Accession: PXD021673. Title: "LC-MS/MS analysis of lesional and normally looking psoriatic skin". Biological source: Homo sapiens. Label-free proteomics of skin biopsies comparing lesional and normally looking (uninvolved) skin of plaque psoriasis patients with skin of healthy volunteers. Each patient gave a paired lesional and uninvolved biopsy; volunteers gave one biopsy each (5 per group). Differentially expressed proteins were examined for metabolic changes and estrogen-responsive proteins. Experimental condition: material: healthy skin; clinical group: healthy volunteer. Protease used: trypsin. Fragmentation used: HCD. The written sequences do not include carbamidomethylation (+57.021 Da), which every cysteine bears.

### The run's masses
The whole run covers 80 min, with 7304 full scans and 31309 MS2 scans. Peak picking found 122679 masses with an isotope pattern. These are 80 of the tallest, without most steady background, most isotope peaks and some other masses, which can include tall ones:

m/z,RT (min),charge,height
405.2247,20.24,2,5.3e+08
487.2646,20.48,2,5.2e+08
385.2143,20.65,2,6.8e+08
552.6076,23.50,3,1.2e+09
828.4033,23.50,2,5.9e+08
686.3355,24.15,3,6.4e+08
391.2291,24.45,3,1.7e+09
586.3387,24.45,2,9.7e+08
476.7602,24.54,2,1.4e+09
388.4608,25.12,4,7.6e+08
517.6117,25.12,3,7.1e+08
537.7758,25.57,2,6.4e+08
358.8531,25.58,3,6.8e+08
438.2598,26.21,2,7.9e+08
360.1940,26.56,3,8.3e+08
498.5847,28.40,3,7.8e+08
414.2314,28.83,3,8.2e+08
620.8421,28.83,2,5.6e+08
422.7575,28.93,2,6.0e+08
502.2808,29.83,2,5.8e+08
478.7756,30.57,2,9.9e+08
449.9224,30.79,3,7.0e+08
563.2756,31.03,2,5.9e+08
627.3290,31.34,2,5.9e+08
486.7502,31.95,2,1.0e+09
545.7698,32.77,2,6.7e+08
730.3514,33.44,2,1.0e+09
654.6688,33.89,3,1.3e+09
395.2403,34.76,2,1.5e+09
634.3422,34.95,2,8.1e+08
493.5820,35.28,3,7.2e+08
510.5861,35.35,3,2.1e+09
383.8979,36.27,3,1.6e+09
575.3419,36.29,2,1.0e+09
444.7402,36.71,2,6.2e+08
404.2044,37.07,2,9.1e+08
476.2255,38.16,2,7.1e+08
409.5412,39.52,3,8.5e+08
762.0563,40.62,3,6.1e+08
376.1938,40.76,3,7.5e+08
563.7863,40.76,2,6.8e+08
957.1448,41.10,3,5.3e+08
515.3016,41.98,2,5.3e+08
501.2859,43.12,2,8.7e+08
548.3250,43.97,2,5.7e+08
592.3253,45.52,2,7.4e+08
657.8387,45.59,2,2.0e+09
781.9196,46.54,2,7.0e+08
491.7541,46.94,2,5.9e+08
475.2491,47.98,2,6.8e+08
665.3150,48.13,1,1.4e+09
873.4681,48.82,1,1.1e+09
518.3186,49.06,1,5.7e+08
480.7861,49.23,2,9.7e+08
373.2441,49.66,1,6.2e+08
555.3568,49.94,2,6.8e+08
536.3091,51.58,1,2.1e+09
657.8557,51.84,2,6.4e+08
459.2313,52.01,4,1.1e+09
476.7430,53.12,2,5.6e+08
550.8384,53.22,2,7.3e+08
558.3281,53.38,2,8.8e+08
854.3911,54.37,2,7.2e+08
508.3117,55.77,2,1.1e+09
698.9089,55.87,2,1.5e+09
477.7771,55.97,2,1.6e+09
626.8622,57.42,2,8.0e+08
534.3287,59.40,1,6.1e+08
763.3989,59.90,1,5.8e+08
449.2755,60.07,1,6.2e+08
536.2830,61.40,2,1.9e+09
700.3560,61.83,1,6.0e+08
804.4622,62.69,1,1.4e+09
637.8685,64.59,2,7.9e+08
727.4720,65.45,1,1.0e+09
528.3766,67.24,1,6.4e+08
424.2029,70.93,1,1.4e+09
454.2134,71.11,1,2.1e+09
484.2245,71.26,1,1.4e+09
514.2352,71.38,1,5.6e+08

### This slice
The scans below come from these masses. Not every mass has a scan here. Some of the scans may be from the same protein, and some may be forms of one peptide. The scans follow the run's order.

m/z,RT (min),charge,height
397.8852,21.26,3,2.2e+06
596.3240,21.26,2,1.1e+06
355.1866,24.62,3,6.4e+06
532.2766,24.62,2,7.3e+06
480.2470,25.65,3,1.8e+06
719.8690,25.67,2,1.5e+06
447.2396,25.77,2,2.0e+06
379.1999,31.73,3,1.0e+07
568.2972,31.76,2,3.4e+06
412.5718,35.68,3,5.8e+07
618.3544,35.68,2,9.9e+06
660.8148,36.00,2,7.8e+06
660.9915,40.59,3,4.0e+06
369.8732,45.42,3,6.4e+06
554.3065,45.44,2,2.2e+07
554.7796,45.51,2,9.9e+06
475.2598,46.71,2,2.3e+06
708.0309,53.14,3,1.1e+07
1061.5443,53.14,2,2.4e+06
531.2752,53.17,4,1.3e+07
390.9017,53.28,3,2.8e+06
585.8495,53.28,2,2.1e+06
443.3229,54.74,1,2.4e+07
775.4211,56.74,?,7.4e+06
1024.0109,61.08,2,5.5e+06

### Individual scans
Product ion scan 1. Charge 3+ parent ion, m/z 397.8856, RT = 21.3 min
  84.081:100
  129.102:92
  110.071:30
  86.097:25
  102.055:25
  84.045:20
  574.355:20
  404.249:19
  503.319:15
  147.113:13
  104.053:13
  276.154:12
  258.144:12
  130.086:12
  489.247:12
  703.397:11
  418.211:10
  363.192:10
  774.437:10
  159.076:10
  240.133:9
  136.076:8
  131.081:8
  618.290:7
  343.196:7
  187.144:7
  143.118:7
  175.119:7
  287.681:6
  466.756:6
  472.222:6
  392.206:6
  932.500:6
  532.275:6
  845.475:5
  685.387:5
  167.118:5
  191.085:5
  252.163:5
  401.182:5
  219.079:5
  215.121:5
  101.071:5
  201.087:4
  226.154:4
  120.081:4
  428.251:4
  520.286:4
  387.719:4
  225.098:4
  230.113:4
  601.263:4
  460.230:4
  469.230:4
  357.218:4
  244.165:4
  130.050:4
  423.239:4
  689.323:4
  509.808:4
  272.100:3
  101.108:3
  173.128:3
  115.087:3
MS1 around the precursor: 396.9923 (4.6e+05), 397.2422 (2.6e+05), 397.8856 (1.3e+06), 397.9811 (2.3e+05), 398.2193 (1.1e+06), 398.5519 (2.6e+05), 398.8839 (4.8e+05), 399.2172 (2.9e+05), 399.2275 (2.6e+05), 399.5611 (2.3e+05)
Fragment assignments: 147.113 [y1+ +K]; 276.154 [y2+ +E]; 404.249 [y3+ +K]; 503.319 [y4+ +V]; 252.163 [y4++]; 574.355 [y5+ +A]; 287.681 [y5++]; 703.397 [y6+ +E]; 774.437 [y7+ +A]; 387.719 [y7++]; 845.475 [y8+ +A]; 423.239 [y8++]; 932.500 [y9+ +S]; 466.756 [y9++]; 532.275 [y10++ +M]; 418.211 [b4+]; 489.247 [b5+ +A]; 618.290 [b6+ +E]; 689.323 [b7+ +A]; 129.102 [y1-H2O+]; 130.086 [y1-NH3+]; 258.144 [y2-H2O+]; 685.387 [y6-H2O+]; 343.196 [y6-H2O++]; 401.182 [b4-NH3+]; 472.222 [b5-NH3+]; 601.263 [b6-NH3+]; 101.108 [a1+]; 392.206 [parent-NH3+++]; 230.113 [internal-SAA]; 428.251 [internal-EAVK]; 84.045 [imm. E-H2O]; 84.081 [imm. K-NH3]; 102.055 [imm. E]; 104.053 [imm. M]
Proposed peptide: KMSAAEAVKEK (high, 99%)

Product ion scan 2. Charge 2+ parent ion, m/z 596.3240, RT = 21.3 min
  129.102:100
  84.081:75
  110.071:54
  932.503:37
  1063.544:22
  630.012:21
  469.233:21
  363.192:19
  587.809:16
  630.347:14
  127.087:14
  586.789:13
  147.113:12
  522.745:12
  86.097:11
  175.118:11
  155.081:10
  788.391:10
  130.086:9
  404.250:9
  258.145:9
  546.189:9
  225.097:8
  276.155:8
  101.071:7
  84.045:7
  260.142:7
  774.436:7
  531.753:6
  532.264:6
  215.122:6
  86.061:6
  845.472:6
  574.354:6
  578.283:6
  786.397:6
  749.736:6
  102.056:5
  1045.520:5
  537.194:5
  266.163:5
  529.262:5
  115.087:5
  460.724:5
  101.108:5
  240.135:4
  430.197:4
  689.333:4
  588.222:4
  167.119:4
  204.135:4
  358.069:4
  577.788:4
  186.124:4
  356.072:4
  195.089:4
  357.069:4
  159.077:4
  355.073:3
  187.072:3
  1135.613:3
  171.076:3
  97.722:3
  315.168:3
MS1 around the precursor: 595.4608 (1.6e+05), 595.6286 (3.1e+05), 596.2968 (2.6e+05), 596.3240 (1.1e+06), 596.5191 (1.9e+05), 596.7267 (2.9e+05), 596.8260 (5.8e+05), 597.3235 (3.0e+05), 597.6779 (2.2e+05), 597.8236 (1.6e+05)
The same neutral mass as scan 1, at another charge and at about the same time. The peaks in common include scan 1's b7+, y1+, y2+, y3+, y5+, y7+, y8+ and y9+.
Fragment assignments: 147.113 [y1+ +K]; 276.155 [y2+ +E]; 404.250 [y3+ +K]; 574.354 [y5+ +AV]; 774.436 [y7+ +AE]; 845.472 [y8+ +A]; 932.503 [y9+ +S]; 1063.544 [y10+ +M]; 260.142 [b2+ +KM]; 689.333 [b7+]; 788.391 [b8+ +V]; 129.102 [y1-H2O+]; 130.086 [y1-NH3+]; 258.145 [y2-H2O+]; 101.108 [a1+]; 587.809 [parent-NH3++]; 84.045 [imm. E-H2O]; 84.081 [imm. K-NH3]; 102.056 [imm. E]
Proposed peptide: KMSAAEAVKEK (high, 99%)

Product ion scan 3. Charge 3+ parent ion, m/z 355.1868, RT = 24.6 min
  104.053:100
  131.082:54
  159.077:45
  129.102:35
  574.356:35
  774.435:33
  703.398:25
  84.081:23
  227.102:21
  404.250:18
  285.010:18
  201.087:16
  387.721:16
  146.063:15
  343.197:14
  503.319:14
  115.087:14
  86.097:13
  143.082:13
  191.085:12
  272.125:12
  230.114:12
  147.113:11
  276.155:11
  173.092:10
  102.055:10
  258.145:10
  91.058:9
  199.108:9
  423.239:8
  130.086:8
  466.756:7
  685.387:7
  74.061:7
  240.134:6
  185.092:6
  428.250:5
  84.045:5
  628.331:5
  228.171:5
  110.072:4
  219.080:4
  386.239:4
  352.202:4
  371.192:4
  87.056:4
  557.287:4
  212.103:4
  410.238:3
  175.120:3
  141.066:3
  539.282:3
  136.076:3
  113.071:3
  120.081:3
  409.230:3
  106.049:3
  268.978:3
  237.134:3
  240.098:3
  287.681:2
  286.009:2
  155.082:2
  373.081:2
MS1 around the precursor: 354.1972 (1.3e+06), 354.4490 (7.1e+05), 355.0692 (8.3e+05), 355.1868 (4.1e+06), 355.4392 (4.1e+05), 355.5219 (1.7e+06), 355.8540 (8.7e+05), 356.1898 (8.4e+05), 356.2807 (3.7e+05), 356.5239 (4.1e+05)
Against scan 2, this peptide measures about 128.09 Da lighter. Recurring here: that scan's y1+, y2+, y3+, y5+ and y7+.
Fragment assignments: 147.113 [y1+ +K]; 74.061 [y1++]; 276.155 [y2+ +E]; 404.250 [y3+ +K]; 503.319 [y4+ +V]; 574.356 [y5+ +A]; 287.681 [y5++]; 703.398 [y6+ +E]; 352.202 [y6++]; 774.435 [y7+ +A]; 387.721 [y7++]; 423.239 [y8++ +A]; 466.756 [y9++ +S]; 219.080 [b2+ +MS]; 129.102 [y1-H2O+]; 130.086 [y1-NH3+]; 258.145 [y2-H2O+]; 386.239 [y3-H2O+]; 685.387 [y6-H2O+]; 343.197 [y6-H2O++]; 191.085 [a2+]; 115.087 [internal-AA-CO]; 131.082 [internal-SA-CO]; 141.066 [internal-SA-H2O]; 143.082 [internal-AA]; 159.077 [internal-SA]; 173.092 [internal-AE-CO]; 201.087 [internal-AE]; 212.103 [internal-SAA-H2O]; 228.171 [internal-VK]; 230.114 [internal-SAA]; 272.125 [internal-AAE]; 371.192 [internal-AEAV]; 428.250 [internal-EAVK]; 84.045 [imm. E-H2O]; 84.081 [imm. K-NH3]; 102.055 [imm. E]; 104.053 [imm. M]
Proposed peptide: MSAAEAVKEK (high, 99%)

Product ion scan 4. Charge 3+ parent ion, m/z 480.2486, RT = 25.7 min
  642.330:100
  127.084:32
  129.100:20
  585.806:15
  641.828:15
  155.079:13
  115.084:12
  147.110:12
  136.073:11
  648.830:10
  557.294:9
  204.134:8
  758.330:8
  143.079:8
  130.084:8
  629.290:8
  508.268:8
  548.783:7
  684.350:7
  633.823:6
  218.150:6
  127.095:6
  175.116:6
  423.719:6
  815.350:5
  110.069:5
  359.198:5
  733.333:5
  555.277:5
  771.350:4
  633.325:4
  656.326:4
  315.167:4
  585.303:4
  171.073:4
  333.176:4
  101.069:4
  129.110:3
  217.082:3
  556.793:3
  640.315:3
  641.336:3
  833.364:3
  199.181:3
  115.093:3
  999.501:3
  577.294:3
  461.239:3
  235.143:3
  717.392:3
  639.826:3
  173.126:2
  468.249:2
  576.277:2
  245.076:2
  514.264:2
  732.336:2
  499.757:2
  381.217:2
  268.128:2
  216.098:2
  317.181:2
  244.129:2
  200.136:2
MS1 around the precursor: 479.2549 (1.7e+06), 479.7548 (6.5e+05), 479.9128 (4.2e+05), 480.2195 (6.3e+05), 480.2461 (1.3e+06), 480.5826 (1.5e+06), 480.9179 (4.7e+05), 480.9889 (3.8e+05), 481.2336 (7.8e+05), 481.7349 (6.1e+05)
Fragment assignments: 218.150 [y2+ +AK]; 381.217 [y3+ +Y]; 468.249 [y4+ +S]; 555.277 [y5+ +S]; 656.326 [y6+ +T]; 771.350 [y7+ +D]; 648.830 [y11++]; 684.350 [y12++ +A]; 639.826 [y11-H2O++]; 640.315 [y11-NH3++]; 115.084 [a2+]
Proposed peptide: AAQRLQDTSSYAK (high, 99%)

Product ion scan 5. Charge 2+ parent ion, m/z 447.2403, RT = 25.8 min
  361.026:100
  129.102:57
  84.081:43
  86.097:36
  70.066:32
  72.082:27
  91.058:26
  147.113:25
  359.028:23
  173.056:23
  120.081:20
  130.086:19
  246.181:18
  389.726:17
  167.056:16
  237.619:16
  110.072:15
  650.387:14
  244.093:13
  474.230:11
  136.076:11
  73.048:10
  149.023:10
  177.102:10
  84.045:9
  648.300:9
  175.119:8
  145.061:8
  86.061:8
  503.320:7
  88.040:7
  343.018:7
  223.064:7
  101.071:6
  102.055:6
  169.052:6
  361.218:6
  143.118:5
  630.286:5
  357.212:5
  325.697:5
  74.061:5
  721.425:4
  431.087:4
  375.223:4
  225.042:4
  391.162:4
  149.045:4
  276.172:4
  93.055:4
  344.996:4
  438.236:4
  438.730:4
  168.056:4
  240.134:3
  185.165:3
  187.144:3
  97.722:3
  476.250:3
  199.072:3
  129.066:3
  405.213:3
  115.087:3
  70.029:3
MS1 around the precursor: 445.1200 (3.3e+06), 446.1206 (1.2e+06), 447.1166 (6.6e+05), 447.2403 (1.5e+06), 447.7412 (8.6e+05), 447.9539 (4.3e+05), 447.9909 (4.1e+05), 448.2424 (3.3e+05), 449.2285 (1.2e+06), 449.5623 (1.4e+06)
Fragment assignments: 147.113 [y1+ +K]; 246.181 [y2+ +V]; 375.223 [y3+ +E]; 503.320 [y4+ +K]; 650.387 [y5+ +F]; 325.697 [y5++]; 721.425 [y6+ +A]; 361.218 [y6++]; 389.726 [y7++ +G]; 173.056 [b2+ +DG]; 244.093 [b3+ +A]; 391.162 [b4+ +F]; 648.300 [b6+ +KE]; 129.102 [y1-H2O+]; 130.086 [y1-NH3+]; 357.212 [y3-H2O+]; 630.286 [b6-H2O+]; 88.040 [a1+]; 145.061 [a2+]; 438.236 [parent-H2O++]; 438.730 [parent-NH3++]; 405.213 [internal-FKE]; 476.250 [internal-AFKE]; 72.082 [imm. V]; 84.045 [imm. E-H2O]; 84.081 [imm. K-NH3]; 102.055 [imm. E]; 120.081 [imm. F]
Proposed peptide: DGAFKEVK (high, 99%)

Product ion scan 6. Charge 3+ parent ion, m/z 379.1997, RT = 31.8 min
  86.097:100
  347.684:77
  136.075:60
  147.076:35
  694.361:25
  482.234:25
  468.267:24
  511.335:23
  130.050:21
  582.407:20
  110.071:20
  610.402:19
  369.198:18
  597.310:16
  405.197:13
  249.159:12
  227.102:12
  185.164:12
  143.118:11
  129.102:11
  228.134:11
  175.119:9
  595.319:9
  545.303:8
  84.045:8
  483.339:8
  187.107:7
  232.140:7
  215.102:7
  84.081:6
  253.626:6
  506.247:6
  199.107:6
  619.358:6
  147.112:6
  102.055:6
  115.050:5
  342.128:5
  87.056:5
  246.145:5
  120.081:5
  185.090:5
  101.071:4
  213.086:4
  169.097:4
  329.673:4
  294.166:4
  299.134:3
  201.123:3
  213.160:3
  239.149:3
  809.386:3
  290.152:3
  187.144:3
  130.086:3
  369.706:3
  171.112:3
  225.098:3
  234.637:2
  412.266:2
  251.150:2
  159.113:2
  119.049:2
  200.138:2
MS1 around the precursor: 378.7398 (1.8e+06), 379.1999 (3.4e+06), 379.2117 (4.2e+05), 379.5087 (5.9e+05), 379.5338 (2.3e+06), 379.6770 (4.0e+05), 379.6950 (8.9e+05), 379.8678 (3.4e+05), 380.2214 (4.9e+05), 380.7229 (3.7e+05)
Fragment assignments: 175.119 [y1+ +R]; 232.140 [y2+ +G]; 369.198 [y3+ +H]; 468.267 [y4+ +V]; 234.637 [y4++]; 597.310 [y5+ +E]; 694.361 [y6+ +P]; 347.684 [y6++]; 809.386 [y7+ +D]; 405.197 [y7++]; 115.050 [b2+ +GG]; 228.134 [b3+ +L]; 290.152 [y5-H2O++]; 87.056 [a2+]; 200.138 [a3+]; 143.118 [internal-GL-CO]; 171.112 [internal-GL]; 185.090 [internal-DP-CO]; 185.164 [internal-LV-CO]; 187.107 [internal-VD-CO]; 199.107 [internal-PE-CO]; 213.086 [internal-DP]; 213.160 [internal-LV]; 215.102 [internal-VD]; 227.102 [internal-PE]; 342.128 [internal-DPE]; 84.045 [imm. E-H2O]; 86.097 [imm. L/I]; 102.055 [imm. E]; 110.071 [imm. H]
Proposed peptide: GGLVDPEVHGR (high, 99%)

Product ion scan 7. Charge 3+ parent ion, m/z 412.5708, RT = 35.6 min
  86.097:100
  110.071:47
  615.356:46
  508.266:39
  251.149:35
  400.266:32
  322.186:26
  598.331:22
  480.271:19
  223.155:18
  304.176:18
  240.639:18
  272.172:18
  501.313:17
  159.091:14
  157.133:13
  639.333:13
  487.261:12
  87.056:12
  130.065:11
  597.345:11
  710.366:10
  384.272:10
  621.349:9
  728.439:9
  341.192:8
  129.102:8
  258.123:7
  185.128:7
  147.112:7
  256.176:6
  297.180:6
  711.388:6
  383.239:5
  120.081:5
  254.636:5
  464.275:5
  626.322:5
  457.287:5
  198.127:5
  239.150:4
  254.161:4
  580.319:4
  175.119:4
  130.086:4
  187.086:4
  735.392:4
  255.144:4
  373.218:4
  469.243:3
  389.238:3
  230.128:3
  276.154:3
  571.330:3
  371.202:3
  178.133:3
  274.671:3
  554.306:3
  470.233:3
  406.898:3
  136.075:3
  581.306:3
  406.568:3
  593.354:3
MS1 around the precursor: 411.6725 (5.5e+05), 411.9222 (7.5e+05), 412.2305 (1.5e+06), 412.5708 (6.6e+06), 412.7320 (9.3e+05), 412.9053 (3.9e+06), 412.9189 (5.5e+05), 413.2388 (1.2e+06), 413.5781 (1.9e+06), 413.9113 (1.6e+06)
Fragment assignments: 147.112 [y1+ +K]; 400.266 [y3+ +PR]; 501.313 [y4+ +T]; 615.356 [y5+ +N]; 728.439 [y6+ +I]; 251.149 [b2+ +HL]; 322.186 [b3+ +A]; 508.266 [b4+ +W]; 254.636 [b4++]; 621.349 [b5+ +I]; 735.392 [b6+ +N]; 129.102 [y1-H2O+]; 130.086 [y1-NH3+]; 383.239 [y3-NH3+]; 597.345 [y5-H2O+]; 598.331 [y5-NH3+]; 304.176 [b3-H2O+]; 223.155 [a2+]; 480.271 [a4+]; 593.354 [a5+]; 406.568 [parent-H2O+++]; 406.898 [parent-NH3+++]; 157.133 [internal-LA-CO]; 185.128 [internal-LA]; 230.128 [internal-AW-CO]; 254.161 [internal-PR]; 258.123 [internal-AW]; 86.097 [imm. L/I]; 87.056 [imm. N]; 110.071 [imm. H]; 159.091 [imm. W]
Proposed peptide: HLAWINTPRK (high, 99%)

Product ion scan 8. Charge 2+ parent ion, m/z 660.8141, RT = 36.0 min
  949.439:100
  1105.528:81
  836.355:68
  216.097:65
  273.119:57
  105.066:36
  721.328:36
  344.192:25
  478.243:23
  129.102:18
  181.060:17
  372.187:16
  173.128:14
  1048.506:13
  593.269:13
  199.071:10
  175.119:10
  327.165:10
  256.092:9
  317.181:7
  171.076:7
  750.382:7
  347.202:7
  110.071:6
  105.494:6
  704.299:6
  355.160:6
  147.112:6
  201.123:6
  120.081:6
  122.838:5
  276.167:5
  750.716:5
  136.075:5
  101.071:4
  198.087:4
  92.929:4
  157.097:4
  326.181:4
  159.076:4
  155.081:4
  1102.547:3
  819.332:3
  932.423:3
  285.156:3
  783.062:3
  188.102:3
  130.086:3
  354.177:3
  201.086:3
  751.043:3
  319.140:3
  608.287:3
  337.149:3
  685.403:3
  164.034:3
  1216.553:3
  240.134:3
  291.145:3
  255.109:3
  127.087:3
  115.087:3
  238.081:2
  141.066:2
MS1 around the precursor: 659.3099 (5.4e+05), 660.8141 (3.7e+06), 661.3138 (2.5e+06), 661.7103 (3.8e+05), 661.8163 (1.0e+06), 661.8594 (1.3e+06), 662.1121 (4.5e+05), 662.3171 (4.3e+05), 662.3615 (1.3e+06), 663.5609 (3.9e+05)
Fragment assignments: 175.119 [y1+ +R]; 276.167 [y2+ +T]; 347.202 [y3+ +A]; 478.243 [y4+ +M]; 593.269 [y5+ +D]; 721.328 [y6+ +Q]; 836.355 [y7+ +D]; 949.439 [y8+ +I]; 1048.506 [y9+ +V]; 1105.528 [y10+ +G]; 216.097 [b2+ +SQ]; 273.119 [b3+ +G]; 372.187 [b4+ +V]; 704.299 [y6-NH3+]; 819.332 [y7-NH3+]; 1216.553 [y11-NH3+]; 608.287 [y11-H2O++]; 198.087 [b2-H2O+]; 199.071 [b2-NH3+]; 255.109 [b3-H2O+]; 256.092 [b3-NH3+]; 354.177 [b4-H2O+]; 355.160 [b4-NH3+]; 188.102 [a2+]; 344.192 [a4+]; 129.102 [internal-GV-CO]; 157.097 [internal-GV]; 285.156 [internal-QGV]; 101.071 [imm. Q]
Proposed peptide: SQGVIDQDMATR (high, 99%)

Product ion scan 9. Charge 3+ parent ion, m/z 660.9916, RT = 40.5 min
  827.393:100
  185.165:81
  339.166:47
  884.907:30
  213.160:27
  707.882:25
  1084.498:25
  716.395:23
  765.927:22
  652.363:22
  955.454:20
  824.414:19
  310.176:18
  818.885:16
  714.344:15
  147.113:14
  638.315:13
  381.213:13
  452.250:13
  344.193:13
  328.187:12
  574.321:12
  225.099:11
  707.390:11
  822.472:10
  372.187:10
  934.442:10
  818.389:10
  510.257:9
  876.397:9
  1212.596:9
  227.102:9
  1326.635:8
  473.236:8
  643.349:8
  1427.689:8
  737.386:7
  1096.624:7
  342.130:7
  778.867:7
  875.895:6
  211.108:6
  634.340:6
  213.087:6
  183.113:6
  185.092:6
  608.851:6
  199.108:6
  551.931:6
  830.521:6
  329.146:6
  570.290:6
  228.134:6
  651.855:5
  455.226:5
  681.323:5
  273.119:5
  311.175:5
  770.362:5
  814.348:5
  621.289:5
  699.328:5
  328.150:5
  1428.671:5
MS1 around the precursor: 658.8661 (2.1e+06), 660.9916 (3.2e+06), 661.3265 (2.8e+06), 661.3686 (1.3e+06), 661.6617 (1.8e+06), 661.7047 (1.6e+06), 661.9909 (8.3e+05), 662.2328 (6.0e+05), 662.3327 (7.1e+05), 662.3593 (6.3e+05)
Fragment assignments: 147.113 [y1+ +K]; 310.176 [y2+ +Y]; 381.213 [y3+ +A]; 510.257 [y4+ +E]; 638.315 [y5+ +Q]; 737.386 [y6+ +V]; 824.414 [y7+ +S]; 955.454 [y8+ +M]; 1084.498 [y9+ +E]; 1212.596 [y10+ +K]; 1326.635 [y11+ +N]; 1427.689 [y12+ +T]; 714.344 [y12++]; 778.867 [y13++ +E]; 827.393 [y14++ +P]; 551.931 [y14+++]; 884.907 [y15++ +D]; 934.442 [y16++ +V]; 213.160 [b2+ +IV]; 328.187 [b3+ +D]; 621.289 [y5-NH3+]; 818.389 [y14-H2O++]; 818.885 [y14-NH3++]; 875.895 [y15-H2O++]; 876.397 [y15-NH3++]; 185.165 [a2+]; 185.092 [internal-DP-CO]; 199.108 [internal-PE-CO]; 213.087 [internal-DP]; 227.102 [internal-PE]; 228.134 [internal-VQ]; 328.150 [internal-PET]; 329.146 [internal-QEA]; 342.130 [internal-DPE]; 344.193 [internal-TNK]; 372.187 [internal-NKE]; 473.236 [internal-ETNK]; 570.290 [internal-PETNK]; 699.328 [internal-PETNKE]
Proposed peptide: IVDPETNKEMSVQEAYK (high, 99%)

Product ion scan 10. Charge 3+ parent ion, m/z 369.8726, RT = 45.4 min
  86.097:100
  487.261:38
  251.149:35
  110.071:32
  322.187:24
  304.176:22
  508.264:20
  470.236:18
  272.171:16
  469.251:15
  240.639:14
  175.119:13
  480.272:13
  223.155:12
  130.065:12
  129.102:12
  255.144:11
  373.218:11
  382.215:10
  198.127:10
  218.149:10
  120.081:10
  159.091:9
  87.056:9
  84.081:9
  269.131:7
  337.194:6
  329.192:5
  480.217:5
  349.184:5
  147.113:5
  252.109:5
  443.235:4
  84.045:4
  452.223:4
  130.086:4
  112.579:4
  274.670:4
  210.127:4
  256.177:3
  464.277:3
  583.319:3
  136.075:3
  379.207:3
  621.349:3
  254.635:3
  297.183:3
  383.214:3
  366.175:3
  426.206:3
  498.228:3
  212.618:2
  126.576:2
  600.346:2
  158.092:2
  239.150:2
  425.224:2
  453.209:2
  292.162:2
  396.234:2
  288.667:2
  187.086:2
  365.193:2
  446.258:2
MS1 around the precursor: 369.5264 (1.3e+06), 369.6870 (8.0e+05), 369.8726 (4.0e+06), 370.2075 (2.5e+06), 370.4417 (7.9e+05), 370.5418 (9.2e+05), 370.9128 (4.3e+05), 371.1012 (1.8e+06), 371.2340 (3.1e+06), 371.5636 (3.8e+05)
Relative to scan 7, this peptide measures about 128.09 Da lighter. The peaks in common include that scan's b2+, b3+, b4+, b4++ and b5+. Moved by the same mass: scan 7's y3+ to 272.171 (y2+ here), y4+ to 373.218 (y3+ here), y5+ to 487.261 (y4+ here), y6+ to 600.346 (y5+ here).
Fragment assignments: 175.119 [y1+ +R]; 272.171 [y2+ +P]; 373.218 [y3+ +T]; 487.261 [y4+ +N]; 600.346 [y5+ +I]; 251.149 [b2+ +HL]; 322.187 [b3+ +A]; 508.264 [b4+ +W]; 254.635 [b4++]; 621.349 [b5+ +I]; 158.092 [y1-NH3+]; 255.144 [y2-NH3+]; 469.251 [y4-H2O+]; 470.236 [y4-NH3+]; 583.319 [y5-NH3+]; 292.162 [y5-NH3++]; 304.176 [b3-H2O+]; 223.155 [a2+]; 480.272 [a4+]; 86.097 [imm. L/I]; 87.056 [imm. N]; 110.071 [imm. H]; 159.091 [imm. W]
Proposed peptide: HLAWINTPR (high, 99%)

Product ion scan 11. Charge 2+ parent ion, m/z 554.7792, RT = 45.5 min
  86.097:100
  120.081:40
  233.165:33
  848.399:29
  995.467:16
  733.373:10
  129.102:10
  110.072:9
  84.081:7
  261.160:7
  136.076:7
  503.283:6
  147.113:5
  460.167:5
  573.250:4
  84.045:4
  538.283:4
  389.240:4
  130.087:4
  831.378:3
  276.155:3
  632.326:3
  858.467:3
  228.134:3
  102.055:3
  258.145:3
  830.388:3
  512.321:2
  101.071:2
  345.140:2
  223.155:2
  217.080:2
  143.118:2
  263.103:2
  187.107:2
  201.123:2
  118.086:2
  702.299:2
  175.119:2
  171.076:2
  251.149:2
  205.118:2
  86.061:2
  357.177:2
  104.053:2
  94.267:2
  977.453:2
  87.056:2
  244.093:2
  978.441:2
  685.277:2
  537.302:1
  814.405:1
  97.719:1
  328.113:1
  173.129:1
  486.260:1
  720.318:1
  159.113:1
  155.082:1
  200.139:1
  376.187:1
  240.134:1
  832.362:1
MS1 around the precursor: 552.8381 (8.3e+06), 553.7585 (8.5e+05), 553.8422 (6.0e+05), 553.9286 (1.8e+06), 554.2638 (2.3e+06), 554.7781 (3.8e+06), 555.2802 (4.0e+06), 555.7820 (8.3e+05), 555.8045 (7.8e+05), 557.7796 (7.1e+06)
Fragment assignments: 147.113 [y1+ +K]; 276.155 [y2+ +E]; 389.240 [y3+ +L]; 503.283 [y4+ +N]; 632.326 [y5+ +E]; 733.373 [y6+ +T]; 848.399 [y7+ +D]; 995.467 [y8+ +F]; 261.160 [b2+ +IF]; 376.187 [b3+ +D]; 720.318 [b6+ +TEN]; 129.102 [y1-H2O+]; 130.087 [y1-NH3+]; 258.145 [y2-H2O+]; 486.260 [y4-NH3+]; 830.388 [y7-H2O+]; 831.378 [y7-NH3+]; 977.453 [y8-H2O+]; 978.441 [y8-NH3+]; 233.165 [a2+]; 200.139 [internal-NL-CO]; 217.080 [internal-DT]; 228.134 [internal-NL]; 244.093 [internal-EN]; 263.103 [internal-FD]; 345.140 [internal-TEN]; 357.177 [internal-ENL]; 460.167 [internal-DTEN]; 84.045 [imm. E-H2O]; 84.081 [imm. K-NH3]; 86.097 [imm. L/I]; 87.056 [imm. N]; 102.055 [imm. E]; 120.081 [imm. F]
Proposed peptide: IFDTENLEK (high, 99%)

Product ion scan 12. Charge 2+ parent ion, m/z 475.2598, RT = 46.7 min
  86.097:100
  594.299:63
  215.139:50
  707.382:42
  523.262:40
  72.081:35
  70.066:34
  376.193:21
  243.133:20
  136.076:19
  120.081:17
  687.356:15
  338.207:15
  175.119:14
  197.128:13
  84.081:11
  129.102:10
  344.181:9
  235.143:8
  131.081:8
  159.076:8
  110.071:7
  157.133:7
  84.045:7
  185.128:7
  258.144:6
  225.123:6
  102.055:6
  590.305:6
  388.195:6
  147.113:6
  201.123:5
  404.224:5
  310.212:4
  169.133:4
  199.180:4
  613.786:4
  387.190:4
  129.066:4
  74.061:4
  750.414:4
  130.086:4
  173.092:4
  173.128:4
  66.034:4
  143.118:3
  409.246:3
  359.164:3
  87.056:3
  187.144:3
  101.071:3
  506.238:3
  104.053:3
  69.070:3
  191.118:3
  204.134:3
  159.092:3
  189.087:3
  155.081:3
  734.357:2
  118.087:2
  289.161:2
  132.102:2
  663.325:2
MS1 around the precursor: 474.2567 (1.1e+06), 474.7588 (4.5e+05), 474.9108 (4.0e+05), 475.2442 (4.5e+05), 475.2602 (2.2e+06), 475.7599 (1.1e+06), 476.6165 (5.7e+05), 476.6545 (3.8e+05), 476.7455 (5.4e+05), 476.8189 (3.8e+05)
Fragment assignments: 175.119 [y1+ +R]; 289.161 [y2+ +N]; 376.193 [y3+ +S]; 523.262 [y4+ +F]; 594.299 [y5+ +A]; 707.382 [y6+ +I]; 243.133 [b2+ +EI]; 359.164 [y3-NH3+]; 506.238 [y4-NH3+]; 225.123 [b2-H2O+]; 338.207 [b3-H2O+]; 409.246 [b4-H2O+]; 102.055 [a1+]; 215.139 [a2+]; 157.133 [internal-IA-CO]; 185.128 [internal-IA]; 84.045 [imm. E-H2O]; 86.097 [imm. L/I]; 87.056 [imm. N]; 120.081 [imm. F]
Proposed peptide: EIIAFSNR (high, 99%)

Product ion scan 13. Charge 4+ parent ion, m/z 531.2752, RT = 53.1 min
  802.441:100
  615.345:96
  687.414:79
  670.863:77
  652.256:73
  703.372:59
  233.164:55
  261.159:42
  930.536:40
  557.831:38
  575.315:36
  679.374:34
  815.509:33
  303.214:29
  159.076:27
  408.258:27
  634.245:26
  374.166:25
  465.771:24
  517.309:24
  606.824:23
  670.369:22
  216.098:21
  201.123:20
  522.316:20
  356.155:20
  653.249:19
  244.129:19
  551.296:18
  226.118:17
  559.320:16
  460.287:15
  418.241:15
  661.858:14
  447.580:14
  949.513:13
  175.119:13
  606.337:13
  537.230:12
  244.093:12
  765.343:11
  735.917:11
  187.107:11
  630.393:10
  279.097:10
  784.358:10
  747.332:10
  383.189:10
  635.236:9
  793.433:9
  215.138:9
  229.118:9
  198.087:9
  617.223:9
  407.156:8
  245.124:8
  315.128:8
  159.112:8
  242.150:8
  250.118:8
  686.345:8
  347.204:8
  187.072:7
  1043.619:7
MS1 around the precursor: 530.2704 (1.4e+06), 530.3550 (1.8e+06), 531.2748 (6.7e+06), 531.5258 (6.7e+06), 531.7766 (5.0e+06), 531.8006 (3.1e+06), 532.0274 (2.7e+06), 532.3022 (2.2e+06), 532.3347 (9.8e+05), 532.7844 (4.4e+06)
Fragment assignments: 303.214 [y2+ +RK]; 418.241 [y3+ +D]; 517.309 [y4+ +V]; 630.393 [y5+ +L]; 687.414 [y6+ +G]; 815.509 [y7+ +K]; 408.258 [y7++]; 930.536 [y8+ +D]; 465.771 [y8++]; 1043.619 [y9+ +I]; 522.316 [y9++]; 557.831 [y10++ +A]; 615.345 [y11++ +D]; 679.374 [y12++ +Q]; 735.917 [y13++ +I]; 793.433 [y14++ +D]; 159.076 [b2+ +TG]; 374.166 [b4+ +SQ]; 537.230 [b5+ +Y]; 652.256 [b6+ +D]; 765.343 [b7+ +I]; 606.337 [y11-H2O++]; 670.369 [y12-H2O++]; 670.863 [y12-NH3++]; 356.155 [b4-H2O+]; 634.245 [b6-H2O+]; 635.236 [b6-NH3+]; 747.332 [b7-H2O+]; 187.072 [internal-DA]; 198.087 [internal-SQ-H2O]; 201.123 [internal-DI-CO]; 216.098 [internal-SQ]; 229.118 [internal-DI]; 242.150 [internal-IQ]; 244.093 [internal-QD]; 244.129 [internal-DK]; 279.097 [internal-YD]; 315.128 [internal-QDA]; 407.156 [internal-QYD]
Proposed peptide: TGSQYDIQDAIDKGLVDRK (high, 99%)

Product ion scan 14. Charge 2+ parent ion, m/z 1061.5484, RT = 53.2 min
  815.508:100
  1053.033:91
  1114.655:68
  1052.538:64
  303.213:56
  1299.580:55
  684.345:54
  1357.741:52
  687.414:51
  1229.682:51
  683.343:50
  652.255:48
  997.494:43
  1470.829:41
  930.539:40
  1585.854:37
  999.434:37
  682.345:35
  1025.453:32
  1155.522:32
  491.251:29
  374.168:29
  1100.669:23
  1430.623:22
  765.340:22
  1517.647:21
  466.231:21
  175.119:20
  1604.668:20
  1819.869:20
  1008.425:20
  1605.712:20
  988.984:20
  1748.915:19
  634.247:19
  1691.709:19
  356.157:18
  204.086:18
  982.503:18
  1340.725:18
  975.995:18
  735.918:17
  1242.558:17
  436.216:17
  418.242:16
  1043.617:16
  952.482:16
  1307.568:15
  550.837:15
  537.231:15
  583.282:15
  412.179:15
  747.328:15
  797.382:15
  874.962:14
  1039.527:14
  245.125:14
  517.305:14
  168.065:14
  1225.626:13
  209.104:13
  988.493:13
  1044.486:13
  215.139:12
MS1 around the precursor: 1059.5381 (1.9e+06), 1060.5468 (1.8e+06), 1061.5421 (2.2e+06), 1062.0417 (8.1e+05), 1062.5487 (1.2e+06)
Same neutral mass as scan 13, in a different charge state and at about the same time. Recurring here: that scan's y2+, y3+, y4+, y6+, y7+, y8+, y9+ and y13++.
Fragment assignments: 303.213 [y2+ +RK]; 418.242 [y3+ +D]; 517.305 [y4+ +V]; 687.414 [y6+ +GL]; 815.508 [y7+ +K]; 930.539 [y8+ +D]; 1043.617 [y9+ +I]; 1114.655 [y10+ +A]; 1229.682 [y11+ +D]; 1357.741 [y12+ +Q]; 1470.829 [y13+ +I]; 735.918 [y13++]; 1585.854 [y14+ +D]; 1748.915 [y15+ +Y]; 874.962 [y15++]; 982.503 [y17++ +SQ]; 374.168 [b4+]; 537.231 [b5+ +Y]; 652.255 [b6+ +D]; 765.340 [b7+ +I]; 1008.425 [b9+ +QD]; 1307.568 [b12+ +AID]; 1819.869 [b17+]; 988.493 [b18++ +R]; 1340.725 [y12-NH3+]; 356.157 [b4-H2O+]; 634.247 [b6-H2O+]; 747.328 [b7-H2O+]; 1052.538 [parent-H2O++]; 1053.033 [parent-NH3++]
Proposed peptide: TGSQYDIQDAIDKGLVDRK (fairly high, 90%)

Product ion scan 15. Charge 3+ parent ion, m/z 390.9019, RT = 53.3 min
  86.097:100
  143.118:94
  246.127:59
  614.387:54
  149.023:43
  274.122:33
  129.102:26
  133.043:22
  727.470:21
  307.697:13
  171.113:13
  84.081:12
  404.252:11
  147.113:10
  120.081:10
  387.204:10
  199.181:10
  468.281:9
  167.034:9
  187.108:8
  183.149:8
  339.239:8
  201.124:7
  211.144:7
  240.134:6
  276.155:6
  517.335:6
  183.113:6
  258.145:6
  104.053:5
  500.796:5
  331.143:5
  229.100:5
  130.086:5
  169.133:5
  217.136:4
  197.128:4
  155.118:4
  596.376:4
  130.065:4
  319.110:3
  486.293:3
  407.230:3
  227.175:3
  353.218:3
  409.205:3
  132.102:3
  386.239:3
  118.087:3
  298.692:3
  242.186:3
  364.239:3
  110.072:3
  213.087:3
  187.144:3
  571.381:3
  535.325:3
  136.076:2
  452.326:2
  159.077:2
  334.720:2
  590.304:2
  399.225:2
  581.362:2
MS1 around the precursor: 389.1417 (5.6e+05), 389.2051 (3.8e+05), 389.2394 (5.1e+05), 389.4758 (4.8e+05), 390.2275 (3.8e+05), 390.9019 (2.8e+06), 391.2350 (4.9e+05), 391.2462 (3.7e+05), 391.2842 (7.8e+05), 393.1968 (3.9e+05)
Fragment assignments: 147.113 [y1+ +K]; 276.155 [y2+ +E]; 404.252 [y3+ +K]; 517.335 [y4+ +L]; 614.387 [y5+ +P]; 307.697 [y5++]; 727.470 [y6+ +L]; 364.239 [y6++]; 500.796 [y8++ +CL]; 171.113 [b2+ +GL]; 331.143 [b3+ +C]; 129.102 [y1-H2O+]; 130.086 [y1-NH3+]; 258.145 [y2-H2O+]; 386.239 [y3-H2O+]; 596.376 [y5-H2O+]; 298.692 [y5-H2O++]; 143.118 [a2+]; 183.149 [internal-LP-CO]; 199.181 [internal-LL-CO]; 211.144 [internal-LP]; 227.175 [internal-LL]; 242.186 [internal-LK]; 246.127 [internal-LC-CO]; 274.122 [internal-LC]; 339.239 [internal-PLK]; 387.204 [internal-LCL]; 452.326 [internal-LPLK]; 468.281 [internal-PLKE]; 84.081 [imm. K-NH3]; 86.097 [imm. L/I]; 133.043 [imm. C(cam)]
Proposed peptide: GLCLLPLKEK (high, 99%)

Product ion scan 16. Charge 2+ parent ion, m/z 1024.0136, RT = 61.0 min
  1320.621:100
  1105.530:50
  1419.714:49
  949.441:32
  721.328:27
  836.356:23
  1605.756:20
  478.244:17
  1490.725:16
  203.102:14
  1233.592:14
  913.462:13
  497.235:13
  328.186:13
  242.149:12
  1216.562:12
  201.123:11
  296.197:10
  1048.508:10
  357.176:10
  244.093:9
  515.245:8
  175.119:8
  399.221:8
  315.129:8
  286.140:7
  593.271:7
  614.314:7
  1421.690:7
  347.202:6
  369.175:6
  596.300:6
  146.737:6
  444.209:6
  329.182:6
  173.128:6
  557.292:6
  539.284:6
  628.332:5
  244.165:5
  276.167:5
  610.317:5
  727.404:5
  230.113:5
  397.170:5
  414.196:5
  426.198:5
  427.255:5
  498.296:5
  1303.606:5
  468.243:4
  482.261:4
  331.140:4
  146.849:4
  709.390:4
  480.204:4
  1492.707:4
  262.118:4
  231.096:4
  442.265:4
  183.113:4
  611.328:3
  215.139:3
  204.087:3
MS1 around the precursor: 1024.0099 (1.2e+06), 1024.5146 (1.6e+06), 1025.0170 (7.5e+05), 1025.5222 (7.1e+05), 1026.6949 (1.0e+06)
Compared with scan 8, this peptide measures about 726.40 Da heavier. Recurring here: that scan's y3+, y4+, y5+, y6+, y7+, y8+, y9+ and y10+.
Fragment assignments: 175.119 [y1+ +R]; 276.167 [y2+ +T]; 347.202 [y3+ +A]; 478.244 [y4+ +M]; 593.271 [y5+ +D]; 721.328 [y6+ +Q]; 836.356 [y7+ +D]; 949.441 [y8+ +I]; 1048.508 [y9+ +V]; 1105.530 [y10+ +G]; 1233.592 [y11+ +Q]; 1320.621 [y12+ +S]; 1490.725 [y14+ +AV]; 1605.756 [y15+ +D]; 201.123 [b2+ +LS]; 442.265 [b4+ +LQ]; 557.292 [b5+ +D]; 628.332 [b6+ +A]; 727.404 [b7+ +V]; 1216.562 [y11-NH3+]; 1303.606 [y12-NH3+]; 183.113 [b2-H2O+]; 296.197 [b3-H2O+]; 539.284 [b5-H2O+]; 610.317 [b6-H2O+]; 709.390 [b7-H2O+]; 173.128 [a2+]; 242.149 [internal-LQ]; 244.093 [internal-QD]; 286.140 [internal-DAV]; 315.129 [internal-QDA]; 328.186 [internal-VID]; 329.182 [internal-SLQ]; 357.176 [internal-LQD]; 414.196 [internal-QDAV]; 444.209 [internal-SLQD]
Proposed peptide: LSLQDAVSQGVIDQDMATR (high, 99%)

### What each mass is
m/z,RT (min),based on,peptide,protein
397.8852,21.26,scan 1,KMSAAEAVKEK,DSP
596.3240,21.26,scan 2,KMSAAEAVKEK,DSP
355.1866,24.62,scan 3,MSAAEAVKEK,DSP
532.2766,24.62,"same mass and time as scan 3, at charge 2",MSAAEAVKEK,DSP
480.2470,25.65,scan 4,AAQRLQDTSSYAK,DSP
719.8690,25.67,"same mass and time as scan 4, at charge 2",AAQRLQDTSSYAK,DSP
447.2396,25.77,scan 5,DGAFKEVK,PRDX2
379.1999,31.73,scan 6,GGLVDPEVHGR,DSP
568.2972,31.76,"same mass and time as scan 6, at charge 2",GGLVDPEVHGR,DSP
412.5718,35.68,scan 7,HLAWINTPRK,PRDX2 (or a close relative)
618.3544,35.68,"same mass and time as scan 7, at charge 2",HLAWINTPRK,PRDX2 (or a close relative)
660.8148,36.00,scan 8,SQGVIDQDMATR,DSP
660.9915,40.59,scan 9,IVDPETNKEMSVQEAYK,DSP
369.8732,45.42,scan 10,HLAWINTPR,PRDX2 (or a close relative)
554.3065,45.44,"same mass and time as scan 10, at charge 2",HLAWINTPR,PRDX2 (or a close relative)
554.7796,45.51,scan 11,IFDTENLEK,DSP
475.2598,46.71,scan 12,EIIAFSNR,PRDX2
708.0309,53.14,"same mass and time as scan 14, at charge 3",TGSQYDIQDAIDKGLVDRK,DSP
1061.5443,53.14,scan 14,TGSQYDIQDAIDKGLVDRK,DSP
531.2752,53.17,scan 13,TGSQYDIQDAIDKGLVDRK,DSP
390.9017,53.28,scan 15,GLCLLPLKEK,DSP (or a close relative)
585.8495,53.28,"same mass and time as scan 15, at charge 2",GLCLLPLKEK,DSP (or a close relative)
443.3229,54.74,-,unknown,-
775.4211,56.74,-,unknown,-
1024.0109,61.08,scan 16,LSLQDAVSQGVIDQDMATR,DSP

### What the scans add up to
- Scans 1, 2, 3, 4, 6, 8, 9, 11, 13, 14, 15 and 16: 10 peptides of Desmoplakin (DSP, P15924). These scans cover residues 2440-2449, 2468-2484, 2524-2542, 2622-2630, 2669-2687, 2706-2716, 2734-2744 and 2760-2772 of its 2871 residues. 1 of the peptides could also come from a close relative.
- Scans 5, 7, 10 and 12: 4 peptides of Peroxiredoxin-2 (PRDX2, P32119). These scans cover residues 22-29, 54-61 and 83-92 of its 198 residues. 2 of the peptides could also come from a close relative.